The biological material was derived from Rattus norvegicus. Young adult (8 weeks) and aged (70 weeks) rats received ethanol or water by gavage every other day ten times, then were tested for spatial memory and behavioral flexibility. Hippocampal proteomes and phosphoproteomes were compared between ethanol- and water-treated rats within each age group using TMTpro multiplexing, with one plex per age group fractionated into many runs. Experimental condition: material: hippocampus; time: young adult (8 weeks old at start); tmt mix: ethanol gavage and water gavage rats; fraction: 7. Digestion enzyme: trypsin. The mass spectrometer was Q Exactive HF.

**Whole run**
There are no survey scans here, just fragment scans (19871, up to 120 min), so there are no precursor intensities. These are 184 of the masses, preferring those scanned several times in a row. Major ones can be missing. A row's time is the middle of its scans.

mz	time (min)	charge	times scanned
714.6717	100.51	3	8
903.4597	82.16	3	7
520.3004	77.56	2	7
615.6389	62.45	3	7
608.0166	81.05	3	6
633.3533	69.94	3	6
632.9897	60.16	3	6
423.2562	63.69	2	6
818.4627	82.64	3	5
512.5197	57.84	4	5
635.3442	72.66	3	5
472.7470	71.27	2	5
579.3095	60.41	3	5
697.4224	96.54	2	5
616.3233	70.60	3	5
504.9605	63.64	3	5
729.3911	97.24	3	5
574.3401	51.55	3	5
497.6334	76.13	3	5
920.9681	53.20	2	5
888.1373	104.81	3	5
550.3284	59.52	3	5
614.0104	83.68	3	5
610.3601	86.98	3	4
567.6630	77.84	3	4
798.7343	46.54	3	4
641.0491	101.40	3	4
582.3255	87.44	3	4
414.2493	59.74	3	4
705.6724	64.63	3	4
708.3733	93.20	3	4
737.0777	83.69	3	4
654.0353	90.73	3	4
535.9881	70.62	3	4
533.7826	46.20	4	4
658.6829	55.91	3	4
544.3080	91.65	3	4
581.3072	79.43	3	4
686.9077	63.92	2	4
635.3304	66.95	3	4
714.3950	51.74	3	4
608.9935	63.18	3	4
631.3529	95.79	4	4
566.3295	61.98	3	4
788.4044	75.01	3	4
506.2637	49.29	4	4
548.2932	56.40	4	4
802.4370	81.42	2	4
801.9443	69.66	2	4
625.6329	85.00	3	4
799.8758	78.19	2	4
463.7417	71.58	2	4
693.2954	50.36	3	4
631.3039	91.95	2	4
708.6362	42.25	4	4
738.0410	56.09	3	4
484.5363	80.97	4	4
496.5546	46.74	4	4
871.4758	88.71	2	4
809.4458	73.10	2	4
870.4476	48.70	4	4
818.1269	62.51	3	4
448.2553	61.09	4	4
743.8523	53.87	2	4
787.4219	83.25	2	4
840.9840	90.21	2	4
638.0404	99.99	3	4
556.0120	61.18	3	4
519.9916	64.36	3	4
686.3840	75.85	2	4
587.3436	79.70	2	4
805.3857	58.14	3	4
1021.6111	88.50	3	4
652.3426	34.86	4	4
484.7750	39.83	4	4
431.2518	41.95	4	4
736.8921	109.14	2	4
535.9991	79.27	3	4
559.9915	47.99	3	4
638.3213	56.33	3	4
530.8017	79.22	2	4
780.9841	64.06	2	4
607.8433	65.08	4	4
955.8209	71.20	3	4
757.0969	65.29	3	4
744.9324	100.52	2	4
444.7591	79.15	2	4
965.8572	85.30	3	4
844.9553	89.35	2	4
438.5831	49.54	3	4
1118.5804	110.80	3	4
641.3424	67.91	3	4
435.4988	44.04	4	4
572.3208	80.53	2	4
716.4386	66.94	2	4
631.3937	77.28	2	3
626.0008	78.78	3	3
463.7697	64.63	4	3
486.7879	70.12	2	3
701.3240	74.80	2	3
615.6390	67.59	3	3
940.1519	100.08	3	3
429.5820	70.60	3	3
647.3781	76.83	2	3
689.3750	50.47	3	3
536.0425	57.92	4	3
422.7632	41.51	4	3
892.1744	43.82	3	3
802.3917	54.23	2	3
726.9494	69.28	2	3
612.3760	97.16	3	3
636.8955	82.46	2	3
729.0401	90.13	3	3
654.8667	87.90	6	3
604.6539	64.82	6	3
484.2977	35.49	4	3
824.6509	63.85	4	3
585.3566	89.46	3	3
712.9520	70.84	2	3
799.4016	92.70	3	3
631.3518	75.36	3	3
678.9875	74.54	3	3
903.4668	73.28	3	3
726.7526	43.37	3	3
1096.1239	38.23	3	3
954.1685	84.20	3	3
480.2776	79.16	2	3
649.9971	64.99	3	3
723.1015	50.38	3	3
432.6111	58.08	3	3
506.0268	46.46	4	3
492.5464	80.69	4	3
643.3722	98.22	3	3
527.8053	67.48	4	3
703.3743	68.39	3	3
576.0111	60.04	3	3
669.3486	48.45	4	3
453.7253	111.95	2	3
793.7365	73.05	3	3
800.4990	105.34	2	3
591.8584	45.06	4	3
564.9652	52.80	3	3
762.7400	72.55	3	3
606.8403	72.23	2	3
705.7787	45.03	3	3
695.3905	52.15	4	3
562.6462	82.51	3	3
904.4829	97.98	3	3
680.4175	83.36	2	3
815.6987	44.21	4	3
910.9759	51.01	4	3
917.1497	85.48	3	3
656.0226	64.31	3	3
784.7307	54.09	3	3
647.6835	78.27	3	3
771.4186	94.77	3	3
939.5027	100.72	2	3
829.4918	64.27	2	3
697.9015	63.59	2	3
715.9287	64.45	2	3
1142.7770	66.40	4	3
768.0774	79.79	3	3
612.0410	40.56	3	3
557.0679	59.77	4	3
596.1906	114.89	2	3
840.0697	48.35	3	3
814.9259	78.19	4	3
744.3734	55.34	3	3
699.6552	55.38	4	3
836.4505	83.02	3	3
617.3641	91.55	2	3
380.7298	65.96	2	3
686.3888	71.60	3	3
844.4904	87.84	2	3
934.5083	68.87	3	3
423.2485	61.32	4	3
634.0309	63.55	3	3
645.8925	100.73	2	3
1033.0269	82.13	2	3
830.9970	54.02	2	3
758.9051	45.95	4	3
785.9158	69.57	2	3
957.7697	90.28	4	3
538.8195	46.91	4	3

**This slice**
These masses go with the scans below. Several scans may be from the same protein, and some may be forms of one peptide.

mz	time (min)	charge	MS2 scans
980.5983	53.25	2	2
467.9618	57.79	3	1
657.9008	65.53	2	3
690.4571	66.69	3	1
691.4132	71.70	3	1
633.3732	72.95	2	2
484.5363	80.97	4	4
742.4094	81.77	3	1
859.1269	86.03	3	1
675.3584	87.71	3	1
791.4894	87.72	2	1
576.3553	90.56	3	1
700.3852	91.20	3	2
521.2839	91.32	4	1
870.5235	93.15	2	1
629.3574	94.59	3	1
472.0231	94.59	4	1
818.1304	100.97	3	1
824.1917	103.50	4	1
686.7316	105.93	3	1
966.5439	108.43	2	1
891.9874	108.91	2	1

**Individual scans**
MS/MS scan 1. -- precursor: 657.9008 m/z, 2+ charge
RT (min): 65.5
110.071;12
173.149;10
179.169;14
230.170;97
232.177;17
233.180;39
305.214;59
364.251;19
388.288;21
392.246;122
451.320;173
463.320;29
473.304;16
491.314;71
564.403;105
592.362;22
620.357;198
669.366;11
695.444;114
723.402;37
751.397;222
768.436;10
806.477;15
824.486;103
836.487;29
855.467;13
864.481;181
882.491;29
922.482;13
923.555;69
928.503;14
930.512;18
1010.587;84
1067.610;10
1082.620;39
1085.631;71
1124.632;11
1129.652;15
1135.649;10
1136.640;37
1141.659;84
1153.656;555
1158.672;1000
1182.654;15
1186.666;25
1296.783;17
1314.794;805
Hits: unknown

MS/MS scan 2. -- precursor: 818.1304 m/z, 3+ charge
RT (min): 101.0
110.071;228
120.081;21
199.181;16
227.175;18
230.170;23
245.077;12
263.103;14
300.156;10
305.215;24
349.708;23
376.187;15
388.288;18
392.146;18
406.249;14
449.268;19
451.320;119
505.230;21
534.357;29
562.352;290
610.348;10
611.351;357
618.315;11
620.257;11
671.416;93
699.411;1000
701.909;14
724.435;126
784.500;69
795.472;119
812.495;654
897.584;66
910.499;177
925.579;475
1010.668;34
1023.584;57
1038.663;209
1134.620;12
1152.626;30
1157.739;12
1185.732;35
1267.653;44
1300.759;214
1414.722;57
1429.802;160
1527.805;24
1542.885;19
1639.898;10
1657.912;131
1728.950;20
Hits: {"[+304.2071]-SGLHIIIFDEIDAIC[+57.0215]K[+304.2071]": "confident"}
Protein: Vesicle-fusing ATPase (Nsf, Q9QUL6)
Peak labels: 110.071 = Imm-H, 120.081 = Imm-F, 199.181 = int(II-CO), 227.175 = int(II), 245.077 = int(DE), 263.103 = int(FD), 300.156 = int(IDA), 305.215 = cleaved tag, 376.187 = int(IFD), 392.146 = int(FDE), 449.268 = b2, 451.320 = y1, 505.230 = int(IFDE), 534.357 = a3, 562.352 = b3, 611.351 = y2, 671.416 = a4, 699.411 = b4, 724.435 = y3, 784.500 = a5, 795.472 = y4, 812.495 = b5, 897.584 = a6, 910.499 = y5, 925.579 = b6, 1010.668 = a7, 1023.584 = y6, 1038.663 = b7, 1134.620 = y7-H2O, 1152.626 = y7, 1157.739 = a8, 1185.732 = b8, 1267.653 = y8, 1300.759 = b9, 1414.722 = y9, 1429.802 = b10, 1527.805 = y10, 1542.885 = b11, 1639.898 = b12-H2O, 1657.912 = b12, 1728.950 = b13

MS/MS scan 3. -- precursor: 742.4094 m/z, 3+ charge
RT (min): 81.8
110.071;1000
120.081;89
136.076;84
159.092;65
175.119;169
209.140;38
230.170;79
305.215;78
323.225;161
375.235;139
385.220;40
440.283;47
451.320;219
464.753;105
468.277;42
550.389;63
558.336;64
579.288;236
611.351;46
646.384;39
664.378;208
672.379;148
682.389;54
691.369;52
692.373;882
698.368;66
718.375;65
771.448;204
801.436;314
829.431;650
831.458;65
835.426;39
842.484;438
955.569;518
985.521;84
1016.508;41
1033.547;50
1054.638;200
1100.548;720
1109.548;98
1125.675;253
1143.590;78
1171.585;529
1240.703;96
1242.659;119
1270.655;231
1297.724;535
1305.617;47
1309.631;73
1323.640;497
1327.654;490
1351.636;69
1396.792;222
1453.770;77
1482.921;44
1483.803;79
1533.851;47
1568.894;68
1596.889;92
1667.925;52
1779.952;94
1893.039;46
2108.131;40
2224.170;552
Hits: {"[+304.2071]-C[+57.0215]GGLHVGDAVLAVNGVNLR": "confident"}
Protein: Golgi-associated PDZ and coiled-coil motif-containing protein (Gopc, A0A8I5ZTW6)
Peak labels: 110.071 = Imm-H, 175.119 = y1, 305.215 = cleaved tag, 385.220 = y3-NH3, 464.753 = b6++, 558.336 = y5, 579.288 = b3, 664.378 = a4, 672.379 = y6, 692.373 = b4, 771.448 = y7, 801.436 = a5, 829.431 = b5, 842.484 = y8, 955.569 = y9, 985.521 = b7, 1054.638 = y10, 1100.548 = b8, 1125.675 = y11, 1143.590 = a9, 1171.585 = b9, 1240.703 = y12, 1242.659 = a10, 1270.655 = b10, 1297.724 = y13, 1396.792 = y14, 1533.851 = y15

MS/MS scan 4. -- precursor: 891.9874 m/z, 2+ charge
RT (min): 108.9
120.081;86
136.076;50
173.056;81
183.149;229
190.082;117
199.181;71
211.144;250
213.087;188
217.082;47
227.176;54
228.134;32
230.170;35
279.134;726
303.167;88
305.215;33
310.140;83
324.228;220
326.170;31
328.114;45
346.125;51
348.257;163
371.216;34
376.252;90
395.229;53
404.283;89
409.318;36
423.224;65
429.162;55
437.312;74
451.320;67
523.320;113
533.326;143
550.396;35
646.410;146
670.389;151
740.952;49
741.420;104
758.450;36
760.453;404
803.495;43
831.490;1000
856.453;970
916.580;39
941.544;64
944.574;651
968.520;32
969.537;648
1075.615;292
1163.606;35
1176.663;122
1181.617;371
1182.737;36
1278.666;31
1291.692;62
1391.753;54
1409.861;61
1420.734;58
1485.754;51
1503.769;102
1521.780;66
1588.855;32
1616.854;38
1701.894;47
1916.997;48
Hits: {"[+304.2071]-AFFADLPDPLIPY": "confident"}
Protein: Rho GTPase-activating protein 5 (Arhgap5, A6HBI5)
Peak labels: 120.081 = Imm-F, 136.076 = Imm-Y, 279.134 = y2, 305.215 = cleaved tag, 310.140 = int(PDP), 324.228 = int(PLI), 326.170 = int(DLP), 348.257 = a1, 376.252 = b1, 423.224 = int(LPDP), 523.320 = b2, 670.389 = b3, 741.420 = b4, 856.453 = b5, 941.544 = a6, 969.537 = b6, 1163.606 = b8-H2O, 1181.617 = b8, 1278.666 = b9, 1391.753 = b10

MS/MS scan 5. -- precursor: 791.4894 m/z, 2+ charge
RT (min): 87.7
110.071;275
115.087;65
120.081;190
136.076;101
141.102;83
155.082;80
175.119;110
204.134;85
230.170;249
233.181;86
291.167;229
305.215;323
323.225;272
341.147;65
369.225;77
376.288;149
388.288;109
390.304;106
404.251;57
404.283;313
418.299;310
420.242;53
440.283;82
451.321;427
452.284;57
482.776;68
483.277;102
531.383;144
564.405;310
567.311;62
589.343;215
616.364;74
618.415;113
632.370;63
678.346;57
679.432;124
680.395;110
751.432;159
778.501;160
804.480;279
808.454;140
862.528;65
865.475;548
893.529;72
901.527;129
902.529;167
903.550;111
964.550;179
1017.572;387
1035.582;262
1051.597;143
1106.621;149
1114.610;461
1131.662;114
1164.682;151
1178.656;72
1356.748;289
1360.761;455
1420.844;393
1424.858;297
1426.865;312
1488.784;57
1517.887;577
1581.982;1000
Hits: {"[+304.2071]-LLSADVDIK[+304.2071]": "confident"}
Protein: Vesicle-fusing ATPase (Nsf, Q9QUL6)
Peak labels: 305.215 = cleaved tag, 390.304 = a1, 418.299 = b1, 451.321 = y1, 531.383 = b2, 564.405 = y2, 618.415 = b3, 679.432 = y3, 778.501 = y4, 804.480 = b5, 893.529 = y5, 903.550 = b6, 1051.597 = y7, 1131.662 = b8, 1164.682 = y8, 1581.982 = precursor

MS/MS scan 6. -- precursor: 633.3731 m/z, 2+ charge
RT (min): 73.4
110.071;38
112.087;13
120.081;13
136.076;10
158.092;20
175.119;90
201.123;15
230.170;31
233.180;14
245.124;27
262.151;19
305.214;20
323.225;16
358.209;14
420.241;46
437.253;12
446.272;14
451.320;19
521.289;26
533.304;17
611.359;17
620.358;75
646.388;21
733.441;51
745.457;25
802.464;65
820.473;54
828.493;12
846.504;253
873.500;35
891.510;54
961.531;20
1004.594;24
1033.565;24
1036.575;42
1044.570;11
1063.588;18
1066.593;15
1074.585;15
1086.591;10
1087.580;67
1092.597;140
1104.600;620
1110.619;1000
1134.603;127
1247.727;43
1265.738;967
Hits: {"[+304.2071]-DTVLSALSR": "confident"}
Protein: Programmed cell death 6-interacting protein (Pdcd6ip, Q9QZA2)
Peak labels: 112.087 = Imm-R-NH3, 158.092 = y1-NH3, 175.119 = y1, 245.124 = y2-NH3, 262.151 = y2, 305.214 = cleaved tag, 358.209 = y3-NH3, 420.241 = b1, 446.272 = y4, 521.289 = b2, 533.304 = y5, 620.358 = b3, 646.388 = y6, 733.441 = b4, 745.457 = y7, 802.464 = b5-H2O, 820.473 = b5, 828.493 = y8-H2O, 846.504 = y8, 873.500 = b6-H2O, 891.510 = b6, 1004.594 = b7, 1265.738 = precursor

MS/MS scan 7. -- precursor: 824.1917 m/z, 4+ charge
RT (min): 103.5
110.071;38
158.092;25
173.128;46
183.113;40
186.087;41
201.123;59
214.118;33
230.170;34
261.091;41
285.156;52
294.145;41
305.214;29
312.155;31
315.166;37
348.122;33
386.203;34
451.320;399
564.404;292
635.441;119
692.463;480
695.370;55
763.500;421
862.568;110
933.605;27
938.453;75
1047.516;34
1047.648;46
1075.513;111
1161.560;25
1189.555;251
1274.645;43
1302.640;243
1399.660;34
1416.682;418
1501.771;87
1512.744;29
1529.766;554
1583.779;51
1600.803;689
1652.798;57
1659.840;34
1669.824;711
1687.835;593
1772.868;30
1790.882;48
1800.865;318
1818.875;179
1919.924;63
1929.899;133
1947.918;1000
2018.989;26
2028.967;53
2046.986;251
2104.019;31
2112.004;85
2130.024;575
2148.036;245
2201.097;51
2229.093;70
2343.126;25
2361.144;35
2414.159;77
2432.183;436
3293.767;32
Hits: {"[+304.2071]-QFDQDHNINLASMEVTVNAVAGALK[+304.2071]": "confident"}
Protein: Rho GTPase-activating protein 5 (Arhgap5, A6HBI5)
Peak labels: 110.071 = Imm-H, 158.092 = int(NA-CO), 173.128 = int(VT-CO), 183.113 = int(VT-H2O), 186.087 = int(NA), 201.123 = int(VT), 214.118 = int(VN), 261.091 = int(ME), 285.156 = int(VNA), 305.214 = cleaved tag, 315.166 = int(TVN), 348.122 = int(SME), 386.203 = int(NLAS), 451.320 = y1, 564.404 = y2, 635.441 = y3, 692.463 = y4, 695.370 = b3, 763.500 = y5, 862.568 = y6, 933.605 = y7, 938.453 = b5, 1047.516 = a6, 1047.648 = y8, 1075.513 = b6, 1161.560 = a7, 1189.555 = b7, 1274.645 = a8, 1302.640 = b8, 1399.660 = b9-NH3, 1416.682 = b9, 1501.771 = a10, 1512.744 = b10-NH3, 1529.766 = b10, 1583.779 = b11-NH3, 1600.803 = b11, 1659.840 = a12, 1669.824 = b12-H2O, 1687.835 = b12, 1790.882 = a13, 1800.865 = b13-H2O, 1818.875 = b13, 1919.924 = a14, 1929.899 = b14-H2O, 1947.918 = b14, 2018.989 = a15, 2028.967 = b15-H2O, 2046.986 = b15, 2130.024 = b16-H2O, 2148.036 = b16, 2229.093 = b17-H2O, 2343.126 = b18-H2O, 2361.144 = b18, 2414.159 = b19-H2O, 2432.183 = b19

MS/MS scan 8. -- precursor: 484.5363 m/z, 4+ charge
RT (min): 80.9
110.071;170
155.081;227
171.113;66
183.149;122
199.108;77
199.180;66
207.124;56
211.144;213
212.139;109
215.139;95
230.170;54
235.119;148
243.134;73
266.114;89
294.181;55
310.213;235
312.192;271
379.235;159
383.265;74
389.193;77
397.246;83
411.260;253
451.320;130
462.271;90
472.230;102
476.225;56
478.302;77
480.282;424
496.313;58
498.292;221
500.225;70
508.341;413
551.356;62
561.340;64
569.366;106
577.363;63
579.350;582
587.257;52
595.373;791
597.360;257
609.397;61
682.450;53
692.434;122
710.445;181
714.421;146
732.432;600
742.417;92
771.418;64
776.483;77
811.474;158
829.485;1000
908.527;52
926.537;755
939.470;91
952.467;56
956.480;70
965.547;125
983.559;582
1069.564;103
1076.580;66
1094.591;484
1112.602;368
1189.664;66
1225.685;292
Hits: {"TPLVSVLLEGPPHSGK[+304.2071]": "confident"}
Protein: Vesicle-fusing ATPase (Nsf, Q9QUL6)
Peak labels: 110.071 = Imm-H, 155.081 = int(GP), 171.113 = a2, 183.149 = int(PL-CO), 199.108 = b2, 207.124 = int(PH-CO), 211.144 = int(PL), 215.139 = int(LE-CO), 235.119 = int(PH), 243.134 = int(LE), 294.181 = b3-H2O, 310.213 = int(PLV), 312.192 = b3, 383.265 = a4, 389.193 = int(GPPH), 397.246 = int(PLVS), 411.260 = b4, 451.320 = y1, 476.225 = int(PPHSG), 480.282 = precursor-NH3++++, 496.313 = int(PLVSV), 498.292 = b5, 508.341 = y2, 569.366 = a6, 577.363 = y3-H2O, 579.350 = b6-H2O, 595.373 = y3, 597.360 = b6, 609.397 = int(PLVSVL), 682.450 = a7, 692.434 = b7-H2O, 710.445 = b7, 714.421 = y4-H2O, 732.432 = y4, 811.474 = y5-H2O, 829.485 = y5, 908.527 = y6-H2O, 926.537 = y6, 965.547 = y7-H2O, 983.559 = y7, 1094.591 = y8-H2O, 1112.602 = y8, 1225.685 = y9

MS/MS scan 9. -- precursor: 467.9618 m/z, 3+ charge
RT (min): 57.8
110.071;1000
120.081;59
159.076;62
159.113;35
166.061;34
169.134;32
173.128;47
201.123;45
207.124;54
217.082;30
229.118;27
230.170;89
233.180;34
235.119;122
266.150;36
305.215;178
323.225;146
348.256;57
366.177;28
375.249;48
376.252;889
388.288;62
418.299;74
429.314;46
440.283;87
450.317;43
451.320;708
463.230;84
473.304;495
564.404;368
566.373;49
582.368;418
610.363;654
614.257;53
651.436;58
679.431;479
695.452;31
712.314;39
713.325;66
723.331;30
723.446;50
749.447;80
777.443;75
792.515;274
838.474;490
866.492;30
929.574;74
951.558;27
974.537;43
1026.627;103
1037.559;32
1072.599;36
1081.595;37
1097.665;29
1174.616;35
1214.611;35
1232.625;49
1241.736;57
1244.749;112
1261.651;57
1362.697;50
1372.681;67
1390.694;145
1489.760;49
Hits: {"[+304.2071]-APHLDLK[+304.2071]": "confident"}
Protein: Secretogranin-1 (Chgb, O35314)
Peak labels: 110.071 = Imm-H, 201.123 = int(LD-CO), 207.124 = int(PH-CO), 229.118 = int(LD), 235.119 = int(PH), 305.215 = cleaved tag, 348.256 = a1, 366.177 = int(HLD), 376.252 = b1, 451.320 = y1, 463.230 = int(PHLD), 473.304 = b2, 564.404 = y2, 582.368 = a3, 610.363 = b3, 679.431 = y3, 695.452 = a4, 723.446 = b4, 792.515 = y4, 838.474 = b5, 929.574 = y5, 951.558 = b6, 1026.627 = y6

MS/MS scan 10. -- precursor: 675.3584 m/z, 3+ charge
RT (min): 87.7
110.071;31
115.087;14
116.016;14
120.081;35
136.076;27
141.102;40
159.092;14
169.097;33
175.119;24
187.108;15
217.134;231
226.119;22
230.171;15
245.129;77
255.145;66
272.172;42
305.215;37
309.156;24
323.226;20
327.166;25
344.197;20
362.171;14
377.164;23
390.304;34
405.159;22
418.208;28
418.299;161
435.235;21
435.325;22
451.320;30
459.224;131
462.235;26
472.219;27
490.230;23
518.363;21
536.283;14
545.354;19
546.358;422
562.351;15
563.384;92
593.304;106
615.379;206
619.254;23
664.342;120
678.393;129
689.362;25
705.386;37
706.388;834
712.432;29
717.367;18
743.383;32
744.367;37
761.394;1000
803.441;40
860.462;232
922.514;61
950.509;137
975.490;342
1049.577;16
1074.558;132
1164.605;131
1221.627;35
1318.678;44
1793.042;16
Hits: {"[+304.2071]-LQC[+57.0215]PFVDVPAGTYPR": "confident"}
Protein: Rho GTPase-activating protein 5 (Arhgap5, A6HBI5)
Peak labels: 120.081 = Imm-F, 136.076 = Imm-Y, 141.102 = int(PA-CO), 169.097 = int(PA), 175.119 = y1, 217.134 = int(PF-CO), 226.119 = int(PAG), 245.129 = int(PF), 255.145 = y2-NH3, 272.172 = y2, 305.215 = cleaved tag, 327.166 = int(PAGT), 344.197 = int(PFV), 362.171 = int(FVD), 390.304 = a1, 405.159 = int(C[+57.0215]PF), 418.208 = y3-NH3, 418.299 = b1, 435.235 = y3, 459.224 = int(PFVD), 490.230 = int(PAGTY), 518.363 = a2, 536.283 = y4, 546.358 = b2, 593.304 = y5, 664.342 = y6, 678.393 = a3, 689.362 = b3-NH3, 706.388 = b3, 743.383 = y7-H2O, 744.367 = y7-NH3, 761.394 = y7, 803.441 = b4, 860.462 = y8, 922.514 = a5, 950.509 = b5, 975.490 = y9, 1049.577 = b6, 1074.558 = y10, 1164.605 = b7, 1221.627 = y11, 1318.678 = y12

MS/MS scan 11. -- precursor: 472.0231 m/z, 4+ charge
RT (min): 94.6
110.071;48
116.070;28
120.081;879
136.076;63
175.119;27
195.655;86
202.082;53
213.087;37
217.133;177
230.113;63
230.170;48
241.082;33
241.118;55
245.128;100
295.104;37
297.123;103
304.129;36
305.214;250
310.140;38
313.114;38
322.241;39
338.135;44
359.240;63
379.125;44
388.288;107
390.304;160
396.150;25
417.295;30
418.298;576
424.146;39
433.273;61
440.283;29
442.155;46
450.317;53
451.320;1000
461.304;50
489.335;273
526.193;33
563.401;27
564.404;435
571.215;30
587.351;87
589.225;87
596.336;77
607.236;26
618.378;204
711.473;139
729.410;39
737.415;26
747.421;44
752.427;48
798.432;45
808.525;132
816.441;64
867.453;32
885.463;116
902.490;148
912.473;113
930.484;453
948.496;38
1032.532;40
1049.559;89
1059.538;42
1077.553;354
Hits: {"[+304.2071]-IAEES[-18.0106]NFPFIK[+304.2071]": "leaning", "[+304.2071]-IAEE[-18.0106]SNFPFIK[+304.2071]": "doubtful"}
The peaks do not settle the modification site.
Protein: Vesicle-fusing ATPase (Nsf, Q9QUL6)
Peak labels (top candidate): 120.081 = Imm-F, 217.133 = int(FP-CO), 245.128 = int(FP), 295.104 = int(ES[-18.0106]N-H2O), 305.214 = cleaved tag, 313.114 = int(ES[-18.0106]N), 390.304 = a1, 418.298 = b1, 442.155 = int(EES[-18.0106]N), 451.320 = y1, 489.335 = b2, 564.404 = y2, 618.378 = b3, 711.473 = y3, 729.410 = b4-H2O, 747.421 = b4, 798.432 = b5-H2O, 808.525 = y4, 816.441 = b5, 902.490 = a6, 912.473 = b6-H2O, 930.484 = b6, 1049.559 = a7, 1059.538 = b7-H2O, 1077.553 = b7

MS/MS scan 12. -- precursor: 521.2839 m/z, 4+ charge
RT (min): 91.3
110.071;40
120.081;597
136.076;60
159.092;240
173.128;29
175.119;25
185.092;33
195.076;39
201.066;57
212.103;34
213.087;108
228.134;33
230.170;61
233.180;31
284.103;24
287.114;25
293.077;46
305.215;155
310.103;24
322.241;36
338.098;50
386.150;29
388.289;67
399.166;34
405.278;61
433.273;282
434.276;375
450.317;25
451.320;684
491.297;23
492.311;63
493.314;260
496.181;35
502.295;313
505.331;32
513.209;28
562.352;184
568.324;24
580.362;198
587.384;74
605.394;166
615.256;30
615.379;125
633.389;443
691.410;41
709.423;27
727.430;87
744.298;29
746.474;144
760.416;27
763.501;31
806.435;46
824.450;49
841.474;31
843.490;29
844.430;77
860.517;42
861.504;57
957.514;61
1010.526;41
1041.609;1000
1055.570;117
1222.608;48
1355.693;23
Hits: {"[+304.2071]-QSIINPDWN[-17.0265]FEK[+304.2071]": "tentative"}
Protein: Vesicle-fusing ATPase (Nsf, Q9QUL6), if the peptide is right
Peak labels: 120.081 = Imm-F, 159.092 = Imm-W, 185.092 = int(PD-CO), 212.103 = int(NP), 213.087 = int(PD), 228.134 = int(IN), 284.103 = int(WN[-17.0265]), 305.215 = cleaved tag, 399.166 = int(PDW), 405.278 = a1, 433.273 = b1, 451.320 = y1, 492.311 = a2, 496.181 = int(PDWN[-17.0265]), 502.295 = b2-H2O, 513.209 = int(NPDW), 562.352 = y2-H2O, 580.362 = y2, 605.394 = a3, 615.379 = b3-H2O, 633.389 = b3, 709.423 = y3-H2O, 727.430 = y3, 746.474 = b4, 806.435 = y4-H2O, 824.450 = y4, 843.490 = b5-NH3, 860.517 = b5, 1010.526 = y5, 1055.570 = b7-NH3, 1222.608 = y7, 1355.693 = b9

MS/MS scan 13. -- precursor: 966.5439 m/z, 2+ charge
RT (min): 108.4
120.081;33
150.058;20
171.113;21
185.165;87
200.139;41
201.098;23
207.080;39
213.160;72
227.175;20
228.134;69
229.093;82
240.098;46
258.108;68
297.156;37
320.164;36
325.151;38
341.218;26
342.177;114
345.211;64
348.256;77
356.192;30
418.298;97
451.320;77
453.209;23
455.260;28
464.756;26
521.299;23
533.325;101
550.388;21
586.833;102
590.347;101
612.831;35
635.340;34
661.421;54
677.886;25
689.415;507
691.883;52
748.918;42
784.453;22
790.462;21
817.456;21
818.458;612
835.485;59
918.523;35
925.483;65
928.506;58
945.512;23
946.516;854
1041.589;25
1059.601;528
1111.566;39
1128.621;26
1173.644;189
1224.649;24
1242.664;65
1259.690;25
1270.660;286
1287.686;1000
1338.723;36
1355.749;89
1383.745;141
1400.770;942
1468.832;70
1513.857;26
Hits: {"[+304.2071]-IDGVEQLNNILVIGM": "confident"}
Protein: Vesicle-fusing ATPase (Nsf, Q9QUL6)
Peak labels: 150.058 = y1, 171.113 = int(IG), 185.165 = int(LV-CO), 200.139 = int(LN-CO), 201.098 = int(NN-CO), 207.080 = y2, 213.160 = int(LV), 227.175 = int(IL), 228.134 = int(LN), 229.093 = int(NN), 240.098 = int(EQ-H2O), 258.108 = int(EQ), 320.164 = y3, 341.218 = int(NIL), 342.177 = int(LNN), 356.192 = int(QLN), 418.298 = b1, 455.260 = int(LNNI), 533.325 = b2, 590.347 = b3, 661.421 = a4, 689.415 = b4, 790.462 = a5, 818.458 = b5, 918.523 = a6, 928.506 = b6-H2O, 946.516 = b6, 1041.589 = b7-H2O, 1059.601 = b7, 1173.644 = b8, 1259.690 = a9, 1270.660 = b9-NH3, 1287.686 = b9, 1383.745 = b10-NH3, 1400.770 = b10, 1513.857 = b11

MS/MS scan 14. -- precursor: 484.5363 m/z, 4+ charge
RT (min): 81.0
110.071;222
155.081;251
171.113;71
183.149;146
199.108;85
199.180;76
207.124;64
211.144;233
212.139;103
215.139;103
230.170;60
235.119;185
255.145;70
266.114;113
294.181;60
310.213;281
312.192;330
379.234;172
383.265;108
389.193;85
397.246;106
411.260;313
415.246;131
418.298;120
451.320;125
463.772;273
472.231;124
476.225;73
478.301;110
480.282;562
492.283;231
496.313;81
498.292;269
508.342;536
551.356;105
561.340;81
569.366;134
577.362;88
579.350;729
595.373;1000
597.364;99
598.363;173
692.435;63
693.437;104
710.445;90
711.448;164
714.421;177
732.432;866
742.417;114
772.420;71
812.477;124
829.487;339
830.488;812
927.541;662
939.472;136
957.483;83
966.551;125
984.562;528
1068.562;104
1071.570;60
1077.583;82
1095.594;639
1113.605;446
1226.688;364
The same precursor as scan 8 and at about the same time. Recurring here: scan 8's b5, b6, b7, y1, y2, y3, y4 and y5.
Hits: {"TPLVSVLLEGPPHSGK[+304.2071]": "confident"}
Protein: Vesicle-fusing ATPase (Nsf, Q9QUL6)
Peak labels: 110.071 = Imm-H, 155.081 = int(GP), 171.113 = a2, 183.149 = int(PL-CO), 199.108 = b2, 207.124 = int(PH-CO), 211.144 = int(PL), 235.119 = int(PH), 294.181 = b3-H2O, 310.213 = int(PLV), 312.192 = b3, 383.265 = a4, 389.193 = int(GPPH), 397.246 = int(PLVS), 411.260 = b4, 415.246 = y5++, 451.320 = y1, 463.772 = y6++, 476.225 = int(PPHSG), 480.282 = precursor-NH3++++, 492.283 = y7++, 496.313 = int(PLVSV), 498.292 = b5, 508.342 = y2, 569.366 = a6, 577.362 = y3-H2O, 579.350 = b6-H2O, 595.373 = y3, 597.364 = b6, 692.435 = b7-H2O, 710.445 = b7, 714.421 = y4-H2O, 732.432 = y4, 812.477 = y13++, 829.487 = y5

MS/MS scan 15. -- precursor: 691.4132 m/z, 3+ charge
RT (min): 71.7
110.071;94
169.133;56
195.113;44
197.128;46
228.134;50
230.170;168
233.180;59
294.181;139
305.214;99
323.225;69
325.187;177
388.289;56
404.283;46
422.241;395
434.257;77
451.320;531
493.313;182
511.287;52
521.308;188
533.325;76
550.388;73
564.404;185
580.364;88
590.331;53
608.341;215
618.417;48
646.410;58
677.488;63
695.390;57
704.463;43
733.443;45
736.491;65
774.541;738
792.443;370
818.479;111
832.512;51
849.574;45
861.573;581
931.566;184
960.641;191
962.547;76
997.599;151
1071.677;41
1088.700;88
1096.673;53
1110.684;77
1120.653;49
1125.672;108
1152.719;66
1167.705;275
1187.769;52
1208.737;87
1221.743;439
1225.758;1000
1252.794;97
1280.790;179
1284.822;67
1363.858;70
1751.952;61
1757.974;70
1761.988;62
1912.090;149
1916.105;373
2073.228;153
Hits: {"[+304.2071]-K[+304.2071]MEIGLPDEK[+304.2071]": "confident"}
Protein: Vesicle-fusing ATPase (Nsf, Q9QUL6)
Peak labels: 305.214 = cleaved tag, 451.320 = y1, 580.364 = y2, 695.390 = y3, 792.443 = y4, 962.547 = y6, 997.599 = b3, 1110.684 = b4, 1167.705 = b5, 1252.794 = a6, 1280.790 = b6

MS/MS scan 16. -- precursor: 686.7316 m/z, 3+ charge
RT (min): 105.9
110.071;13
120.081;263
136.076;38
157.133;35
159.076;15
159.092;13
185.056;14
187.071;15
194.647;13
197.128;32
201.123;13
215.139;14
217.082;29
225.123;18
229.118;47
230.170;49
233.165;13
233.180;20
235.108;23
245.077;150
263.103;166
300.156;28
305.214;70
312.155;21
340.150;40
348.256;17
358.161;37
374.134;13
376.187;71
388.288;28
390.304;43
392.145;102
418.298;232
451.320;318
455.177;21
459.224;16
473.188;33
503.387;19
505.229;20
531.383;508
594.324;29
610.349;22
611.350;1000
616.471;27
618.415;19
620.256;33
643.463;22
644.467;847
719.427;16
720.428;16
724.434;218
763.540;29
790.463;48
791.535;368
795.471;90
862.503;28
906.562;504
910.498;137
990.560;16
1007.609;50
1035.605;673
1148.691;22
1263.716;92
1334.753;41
Against scan 2, the neutral mass is about 394.20 Da lighter. Recurring here: that scan's y1, y2, y3, y4 and y5. Shifted by that mass: scan 2's b5 to 418.298 (b1 here), b6 to 531.383 (b2 here), b7 to 644.467 (b3 here), b8 to 791.535 (b4 here), b9 to 906.562 (b5 here).
Hits: {"[+304.2071]-IIIFDEIDAIC[+57.0215]K[+304.2071]": "confident"}
Protein: Vesicle-fusing ATPase (Nsf, Q9QUL6)
Peak labels: 120.081 = Imm-F, 159.076 = int(DA-CO), 187.071 = int(DA), 201.123 = int(ID-CO), 217.082 = int(DE-CO), 229.118 = int(ID), 235.108 = int(FD-CO), 245.077 = int(DE), 263.103 = int(FD), 300.156 = int(IDA), 305.214 = cleaved tag, 340.150 = int(DEI-H2O), 358.161 = int(DEI), 374.134 = int(FDE-H2O), 376.187 = int(IFD), 390.304 = a1, 392.145 = int(FDE), 418.298 = b1, 451.320 = y1, 473.188 = int(DEID), 503.387 = a2, 505.229 = int(IFDE), 531.383 = b2, 594.324 = y2-NH3, 611.350 = y2, 616.471 = a3, 644.467 = b3, 724.434 = y3, 763.540 = a4, 791.535 = b4, 795.471 = y4, 906.562 = b5, 910.498 = y5, 1007.609 = a6, 1035.605 = b6, 1148.691 = b7, 1263.716 = b8, 1334.753 = b9

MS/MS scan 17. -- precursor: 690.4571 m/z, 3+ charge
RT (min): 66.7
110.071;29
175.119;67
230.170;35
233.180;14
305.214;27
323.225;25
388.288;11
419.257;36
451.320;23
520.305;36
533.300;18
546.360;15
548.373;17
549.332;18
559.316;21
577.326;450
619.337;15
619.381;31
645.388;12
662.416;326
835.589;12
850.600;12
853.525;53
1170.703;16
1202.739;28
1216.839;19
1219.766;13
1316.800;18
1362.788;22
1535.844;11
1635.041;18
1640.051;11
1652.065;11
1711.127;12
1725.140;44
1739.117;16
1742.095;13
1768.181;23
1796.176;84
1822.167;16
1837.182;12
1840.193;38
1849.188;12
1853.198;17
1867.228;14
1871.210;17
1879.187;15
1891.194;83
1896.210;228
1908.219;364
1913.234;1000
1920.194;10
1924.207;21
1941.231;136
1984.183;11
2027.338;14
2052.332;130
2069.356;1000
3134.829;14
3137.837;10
Hits: {"[+304.2071]-LK[+304.2071]PLRPVALAGAVR": "fairly confident"}
Protein: Hyaluronan and proteoglycan link protein 4 (Hapln4, A0ABK0LGA2)
Peak labels: 175.119 = y1, 305.214 = cleaved tag, 850.600 = b2, 853.525 = y9, 1202.739 = y12-NH3, 1216.839 = b5, 1219.766 = y12, 1635.041 = y13-NH3, 1652.065 = y13, 1725.140 = b11, 1768.181 = a12, 1796.176 = b12, 2069.356 = precursor

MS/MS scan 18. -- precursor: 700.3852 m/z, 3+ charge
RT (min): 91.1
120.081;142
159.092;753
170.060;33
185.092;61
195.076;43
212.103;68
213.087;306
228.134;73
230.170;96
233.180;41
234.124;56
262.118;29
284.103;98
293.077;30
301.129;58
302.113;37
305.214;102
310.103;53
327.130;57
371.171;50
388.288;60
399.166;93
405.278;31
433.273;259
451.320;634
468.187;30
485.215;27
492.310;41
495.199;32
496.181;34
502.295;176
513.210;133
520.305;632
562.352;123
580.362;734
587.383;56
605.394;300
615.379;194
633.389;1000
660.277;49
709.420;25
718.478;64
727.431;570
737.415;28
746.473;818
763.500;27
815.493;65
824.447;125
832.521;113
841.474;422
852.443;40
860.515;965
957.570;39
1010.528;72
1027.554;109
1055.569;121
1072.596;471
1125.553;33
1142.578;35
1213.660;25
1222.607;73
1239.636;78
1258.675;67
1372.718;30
Hits: {"[+304.2071]-QSIINPDWNFEK[+304.2071]": "confident"}
Protein: Vesicle-fusing ATPase (Nsf, Q9QUL6)
Peak labels: 120.081 = Imm-F, 159.092 = Imm-W, 185.092 = int(PD-CO), 212.103 = int(NP), 213.087 = int(PD), 228.134 = int(IN), 234.124 = int(NF-CO), 262.118 = int(NF), 301.129 = int(WN), 302.113 = int(DW), 305.214 = cleaved tag, 327.130 = int(NPD), 399.166 = int(PDW), 405.278 = a1, 433.273 = b1, 451.320 = y1, 492.310 = a2, 502.295 = b2-H2O, 513.210 = int(NPDW), 520.305 = b2, 562.352 = y2-H2O, 580.362 = y2, 605.394 = a3, 615.379 = b3-H2O, 633.389 = b3, 660.277 = int(PDWNF), 709.420 = y3-H2O, 718.478 = a4, 727.431 = y3, 746.473 = b4, 824.447 = y4-NH3, 832.521 = a5, 841.474 = y4, 860.515 = b5, 957.570 = b6, 1010.528 = y5-NH3, 1027.554 = y5, 1055.569 = b7-NH3, 1072.596 = b7, 1125.553 = y6-NH3, 1142.578 = y6, 1222.607 = y7-NH3, 1239.636 = y7, 1258.675 = b8, 1372.718 = b9

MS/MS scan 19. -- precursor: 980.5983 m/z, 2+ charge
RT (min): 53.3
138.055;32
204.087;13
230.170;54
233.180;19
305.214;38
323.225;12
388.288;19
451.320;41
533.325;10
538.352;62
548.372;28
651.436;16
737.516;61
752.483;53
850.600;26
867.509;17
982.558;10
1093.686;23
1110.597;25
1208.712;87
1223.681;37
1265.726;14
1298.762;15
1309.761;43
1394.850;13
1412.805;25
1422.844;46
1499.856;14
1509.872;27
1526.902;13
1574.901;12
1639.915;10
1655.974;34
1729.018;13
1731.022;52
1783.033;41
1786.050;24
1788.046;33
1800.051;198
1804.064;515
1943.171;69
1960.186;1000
Hits: {"[+304.2071]-K[+304.2071]LENDTISK[+304.2071]": "confident"}
Protein: Coiled-coil domain containing 6 (Ccdc6, D4AEK9)
Peak labels: 305.214 = cleaved tag, 451.320 = y1, 538.352 = y2, 651.436 = y3, 737.516 = b1, 752.483 = y4, 850.600 = b2, 867.509 = y5, 1093.686 = b4, 1110.597 = y7, 1208.712 = b5, 1223.681 = y8, 1309.761 = b6, 1394.850 = a7, 1422.844 = b7, 1509.872 = b8, 1960.186 = precursor

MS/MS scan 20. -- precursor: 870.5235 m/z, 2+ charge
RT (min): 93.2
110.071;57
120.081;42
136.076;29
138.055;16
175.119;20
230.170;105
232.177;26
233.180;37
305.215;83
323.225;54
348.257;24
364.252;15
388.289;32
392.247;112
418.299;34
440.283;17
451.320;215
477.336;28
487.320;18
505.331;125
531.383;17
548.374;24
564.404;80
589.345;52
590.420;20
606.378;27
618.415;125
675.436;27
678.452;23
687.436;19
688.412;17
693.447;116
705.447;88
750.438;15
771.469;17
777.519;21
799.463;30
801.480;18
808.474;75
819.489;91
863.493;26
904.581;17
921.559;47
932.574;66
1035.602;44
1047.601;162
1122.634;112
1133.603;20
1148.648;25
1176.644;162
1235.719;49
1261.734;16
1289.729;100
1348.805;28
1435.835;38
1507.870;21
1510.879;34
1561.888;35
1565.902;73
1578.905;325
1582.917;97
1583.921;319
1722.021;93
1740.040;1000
Hits: {"[+304.2071]-SLLSNLDEIK[+304.2071]": "confident"}
Protein: Programmed cell death 6-interacting protein (Pdcd6ip, Q9QZA2)
Peak labels: 305.215 = cleaved tag, 364.252 = a1, 392.247 = b1, 451.320 = y1, 477.336 = a2, 487.320 = b2-H2O, 505.331 = b2, 564.404 = y2, 590.420 = a3, 618.415 = b3, 675.436 = y3-H2O, 687.436 = b4-H2O, 693.447 = y3, 705.447 = b4, 801.480 = b5-H2O, 808.474 = y4, 819.489 = b5, 904.581 = a6, 921.559 = y5, 932.574 = b6, 1035.602 = y6, 1047.601 = b7, 1122.634 = y7, 1148.648 = a8, 1176.644 = b8, 1235.719 = y8, 1261.734 = a9, 1289.729 = b9, 1348.805 = y9, 1740.040 = precursor

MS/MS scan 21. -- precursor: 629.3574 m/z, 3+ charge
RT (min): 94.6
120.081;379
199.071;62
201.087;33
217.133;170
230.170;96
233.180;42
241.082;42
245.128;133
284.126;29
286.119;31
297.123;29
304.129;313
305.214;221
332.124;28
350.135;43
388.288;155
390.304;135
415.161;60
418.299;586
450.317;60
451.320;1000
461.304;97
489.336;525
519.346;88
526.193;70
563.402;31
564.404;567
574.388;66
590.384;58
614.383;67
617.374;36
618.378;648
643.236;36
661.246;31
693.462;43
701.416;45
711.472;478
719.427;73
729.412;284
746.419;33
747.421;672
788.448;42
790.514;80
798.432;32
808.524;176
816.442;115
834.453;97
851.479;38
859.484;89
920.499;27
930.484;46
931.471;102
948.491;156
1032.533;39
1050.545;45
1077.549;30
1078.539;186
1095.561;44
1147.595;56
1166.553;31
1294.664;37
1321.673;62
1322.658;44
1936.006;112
Hits: unassigned

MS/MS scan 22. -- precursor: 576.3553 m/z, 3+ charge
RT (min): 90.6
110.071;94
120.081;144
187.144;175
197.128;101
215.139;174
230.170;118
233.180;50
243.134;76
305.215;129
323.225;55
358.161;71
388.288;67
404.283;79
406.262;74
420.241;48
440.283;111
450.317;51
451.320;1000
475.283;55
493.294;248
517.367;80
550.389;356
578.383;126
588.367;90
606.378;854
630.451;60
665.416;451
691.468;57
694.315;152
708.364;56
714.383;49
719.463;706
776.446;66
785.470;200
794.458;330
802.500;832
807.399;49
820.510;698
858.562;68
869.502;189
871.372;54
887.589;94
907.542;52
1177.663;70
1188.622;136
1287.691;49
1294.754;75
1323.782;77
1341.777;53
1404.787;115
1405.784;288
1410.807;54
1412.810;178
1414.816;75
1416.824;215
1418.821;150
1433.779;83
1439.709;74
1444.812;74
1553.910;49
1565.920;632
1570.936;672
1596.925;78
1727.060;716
Hits: {"[+304.2071]-TSLLTLEDVK[+304.2071]": "confident"}
Protein: ATP-dependent RNA helicase DHX29 (Dhx29, D3ZHW0)
Peak labels: 187.144 = int(LT-CO), 197.128 = int(LT-H2O), 215.139 = int(LT), 243.134 = int(LE), 305.215 = cleaved tag, 358.161 = int(LED), 406.262 = b1, 451.320 = y1, 475.283 = b2-H2O, 493.294 = b2, 550.389 = y2, 578.383 = a3, 588.367 = b3-H2O, 606.378 = b3, 665.416 = y3, 691.468 = a4, 719.463 = b4, 776.446 = y4-H2O, 794.458 = y4, 802.500 = b5-H2O, 820.510 = b5, 907.542 = y5, 1177.663 = b8

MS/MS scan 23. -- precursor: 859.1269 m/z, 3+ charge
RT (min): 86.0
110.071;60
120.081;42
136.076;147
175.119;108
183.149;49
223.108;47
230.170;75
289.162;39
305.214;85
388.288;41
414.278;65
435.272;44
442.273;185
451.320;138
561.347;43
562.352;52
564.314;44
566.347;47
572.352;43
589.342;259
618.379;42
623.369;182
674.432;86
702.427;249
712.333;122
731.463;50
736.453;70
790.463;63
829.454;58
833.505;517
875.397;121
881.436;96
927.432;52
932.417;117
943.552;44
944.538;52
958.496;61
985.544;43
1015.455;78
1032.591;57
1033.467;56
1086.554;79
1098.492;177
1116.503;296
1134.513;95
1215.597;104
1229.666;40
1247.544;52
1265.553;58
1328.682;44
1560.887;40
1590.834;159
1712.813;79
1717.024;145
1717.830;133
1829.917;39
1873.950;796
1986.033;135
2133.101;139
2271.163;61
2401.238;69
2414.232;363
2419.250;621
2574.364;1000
Hits: {"EK[+304.2071]IDLENTLEQEQEALVNR": "fairly confident"}
Protein: Coiled-coil domain containing 6 (Ccdc6, D4AEK9)
Peak labels: 175.119 = y1, 289.162 = y2, 305.214 = cleaved tag, 562.352 = b2, 572.352 = y5, 790.463 = b4, 829.454 = y7, 958.496 = y8, 1032.591 = b6, 1086.554 = y9, 1215.597 = y10, 1229.666 = b8-H2O, 1328.682 = y11, 2401.238 = b18

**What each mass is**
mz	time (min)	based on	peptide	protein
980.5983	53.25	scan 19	[+304.2071]-K[+304.2071]LENDTISK[+304.2071]	Ccdc6
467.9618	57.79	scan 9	[+304.2071]-APHLDLK[+304.2071]	Chgb
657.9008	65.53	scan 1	not assigned	-
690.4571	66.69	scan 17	[+304.2071]-LK[+304.2071]PLRPVALAGAVR	Hapln4
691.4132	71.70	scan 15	[+304.2071]-K[+304.2071]MEIGLPDEK[+304.2071]	Nsf
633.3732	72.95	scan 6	[+304.2071]-DTVLSALSR	Pdcd6ip
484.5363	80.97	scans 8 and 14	TPLVSVLLEGPPHSGK[+304.2071]	Nsf
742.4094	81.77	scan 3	[+304.2071]-C[+57.0215]GGLHVGDAVLAVNGVNLR	Gopc
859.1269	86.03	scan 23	EK[+304.2071]IDLENTLEQEQEALVNR	Ccdc6
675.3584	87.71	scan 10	[+304.2071]-LQC[+57.0215]PFVDVPAGTYPR	Arhgap5
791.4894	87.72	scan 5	[+304.2071]-LLSADVDIK[+304.2071]	Nsf
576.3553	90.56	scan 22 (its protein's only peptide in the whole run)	[+304.2071]-TSLLTLEDVK[+304.2071]	Dhx29 (rests on one peptide)
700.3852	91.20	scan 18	[+304.2071]-QSIINPDWNFEK[+304.2071]	Nsf
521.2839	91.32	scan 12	[+304.2071]-QSIINPDWN[-17.0265]FEK[+304.2071] (uncertain)	Nsf, if the peptide is right
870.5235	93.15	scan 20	[+304.2071]-SLLSNLDEIK[+304.2071]	Pdcd6ip
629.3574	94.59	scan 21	not assigned	-
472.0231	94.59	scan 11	[+304.2071]-IAEES[-18.0106]NFPFIK[+304.2071] (site uncertain)	Nsf
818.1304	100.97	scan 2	[+304.2071]-SGLHIIIFDEIDAIC[+57.0215]K[+304.2071]	Nsf
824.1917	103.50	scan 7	[+304.2071]-QFDQDHNINLASMEVTVNAVAGALK[+304.2071]	Arhgap5
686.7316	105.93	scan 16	[+304.2071]-IIIFDEIDAIC[+57.0215]K[+304.2071]	Nsf
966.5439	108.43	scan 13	[+304.2071]-IDGVEQLNNILVIGM	Nsf
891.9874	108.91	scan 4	[+304.2071]-AFFADLPDPLIPY	Arhgap5

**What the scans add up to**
- Scans 2, 5, 8, 11, 13, 14, 15, 16 and 18: 8 peptides of Vesicle-fusing ATPase (Nsf, Q9QUL6). These scans cover residues 206-217, 320-335, 358-372, 392-401, 419-427, 534-549 and 556-566 of its 744 residues. Scan 12 may belong here too.
- Scans 4, 7 and 10: 3 peptides of Rho GTPase-activating protein 5 (Arhgap5, A6HBI5). These scans cover residues 725-739 and 1312-1349 of its 1503 residues.
- Scans 6 and 20: 2 peptides of Programmed cell death 6-interacting protein (Pdcd6ip, Q9QZA2). These scans cover residues 165-173 and 559-568 of its 873 residues.
- Scans 19 and 23: 2 peptides of Coiled-coil domain containing 6 (Ccdc6, D4AEK9). These scans cover residues 173-181 and 191-209 of its 470 residues.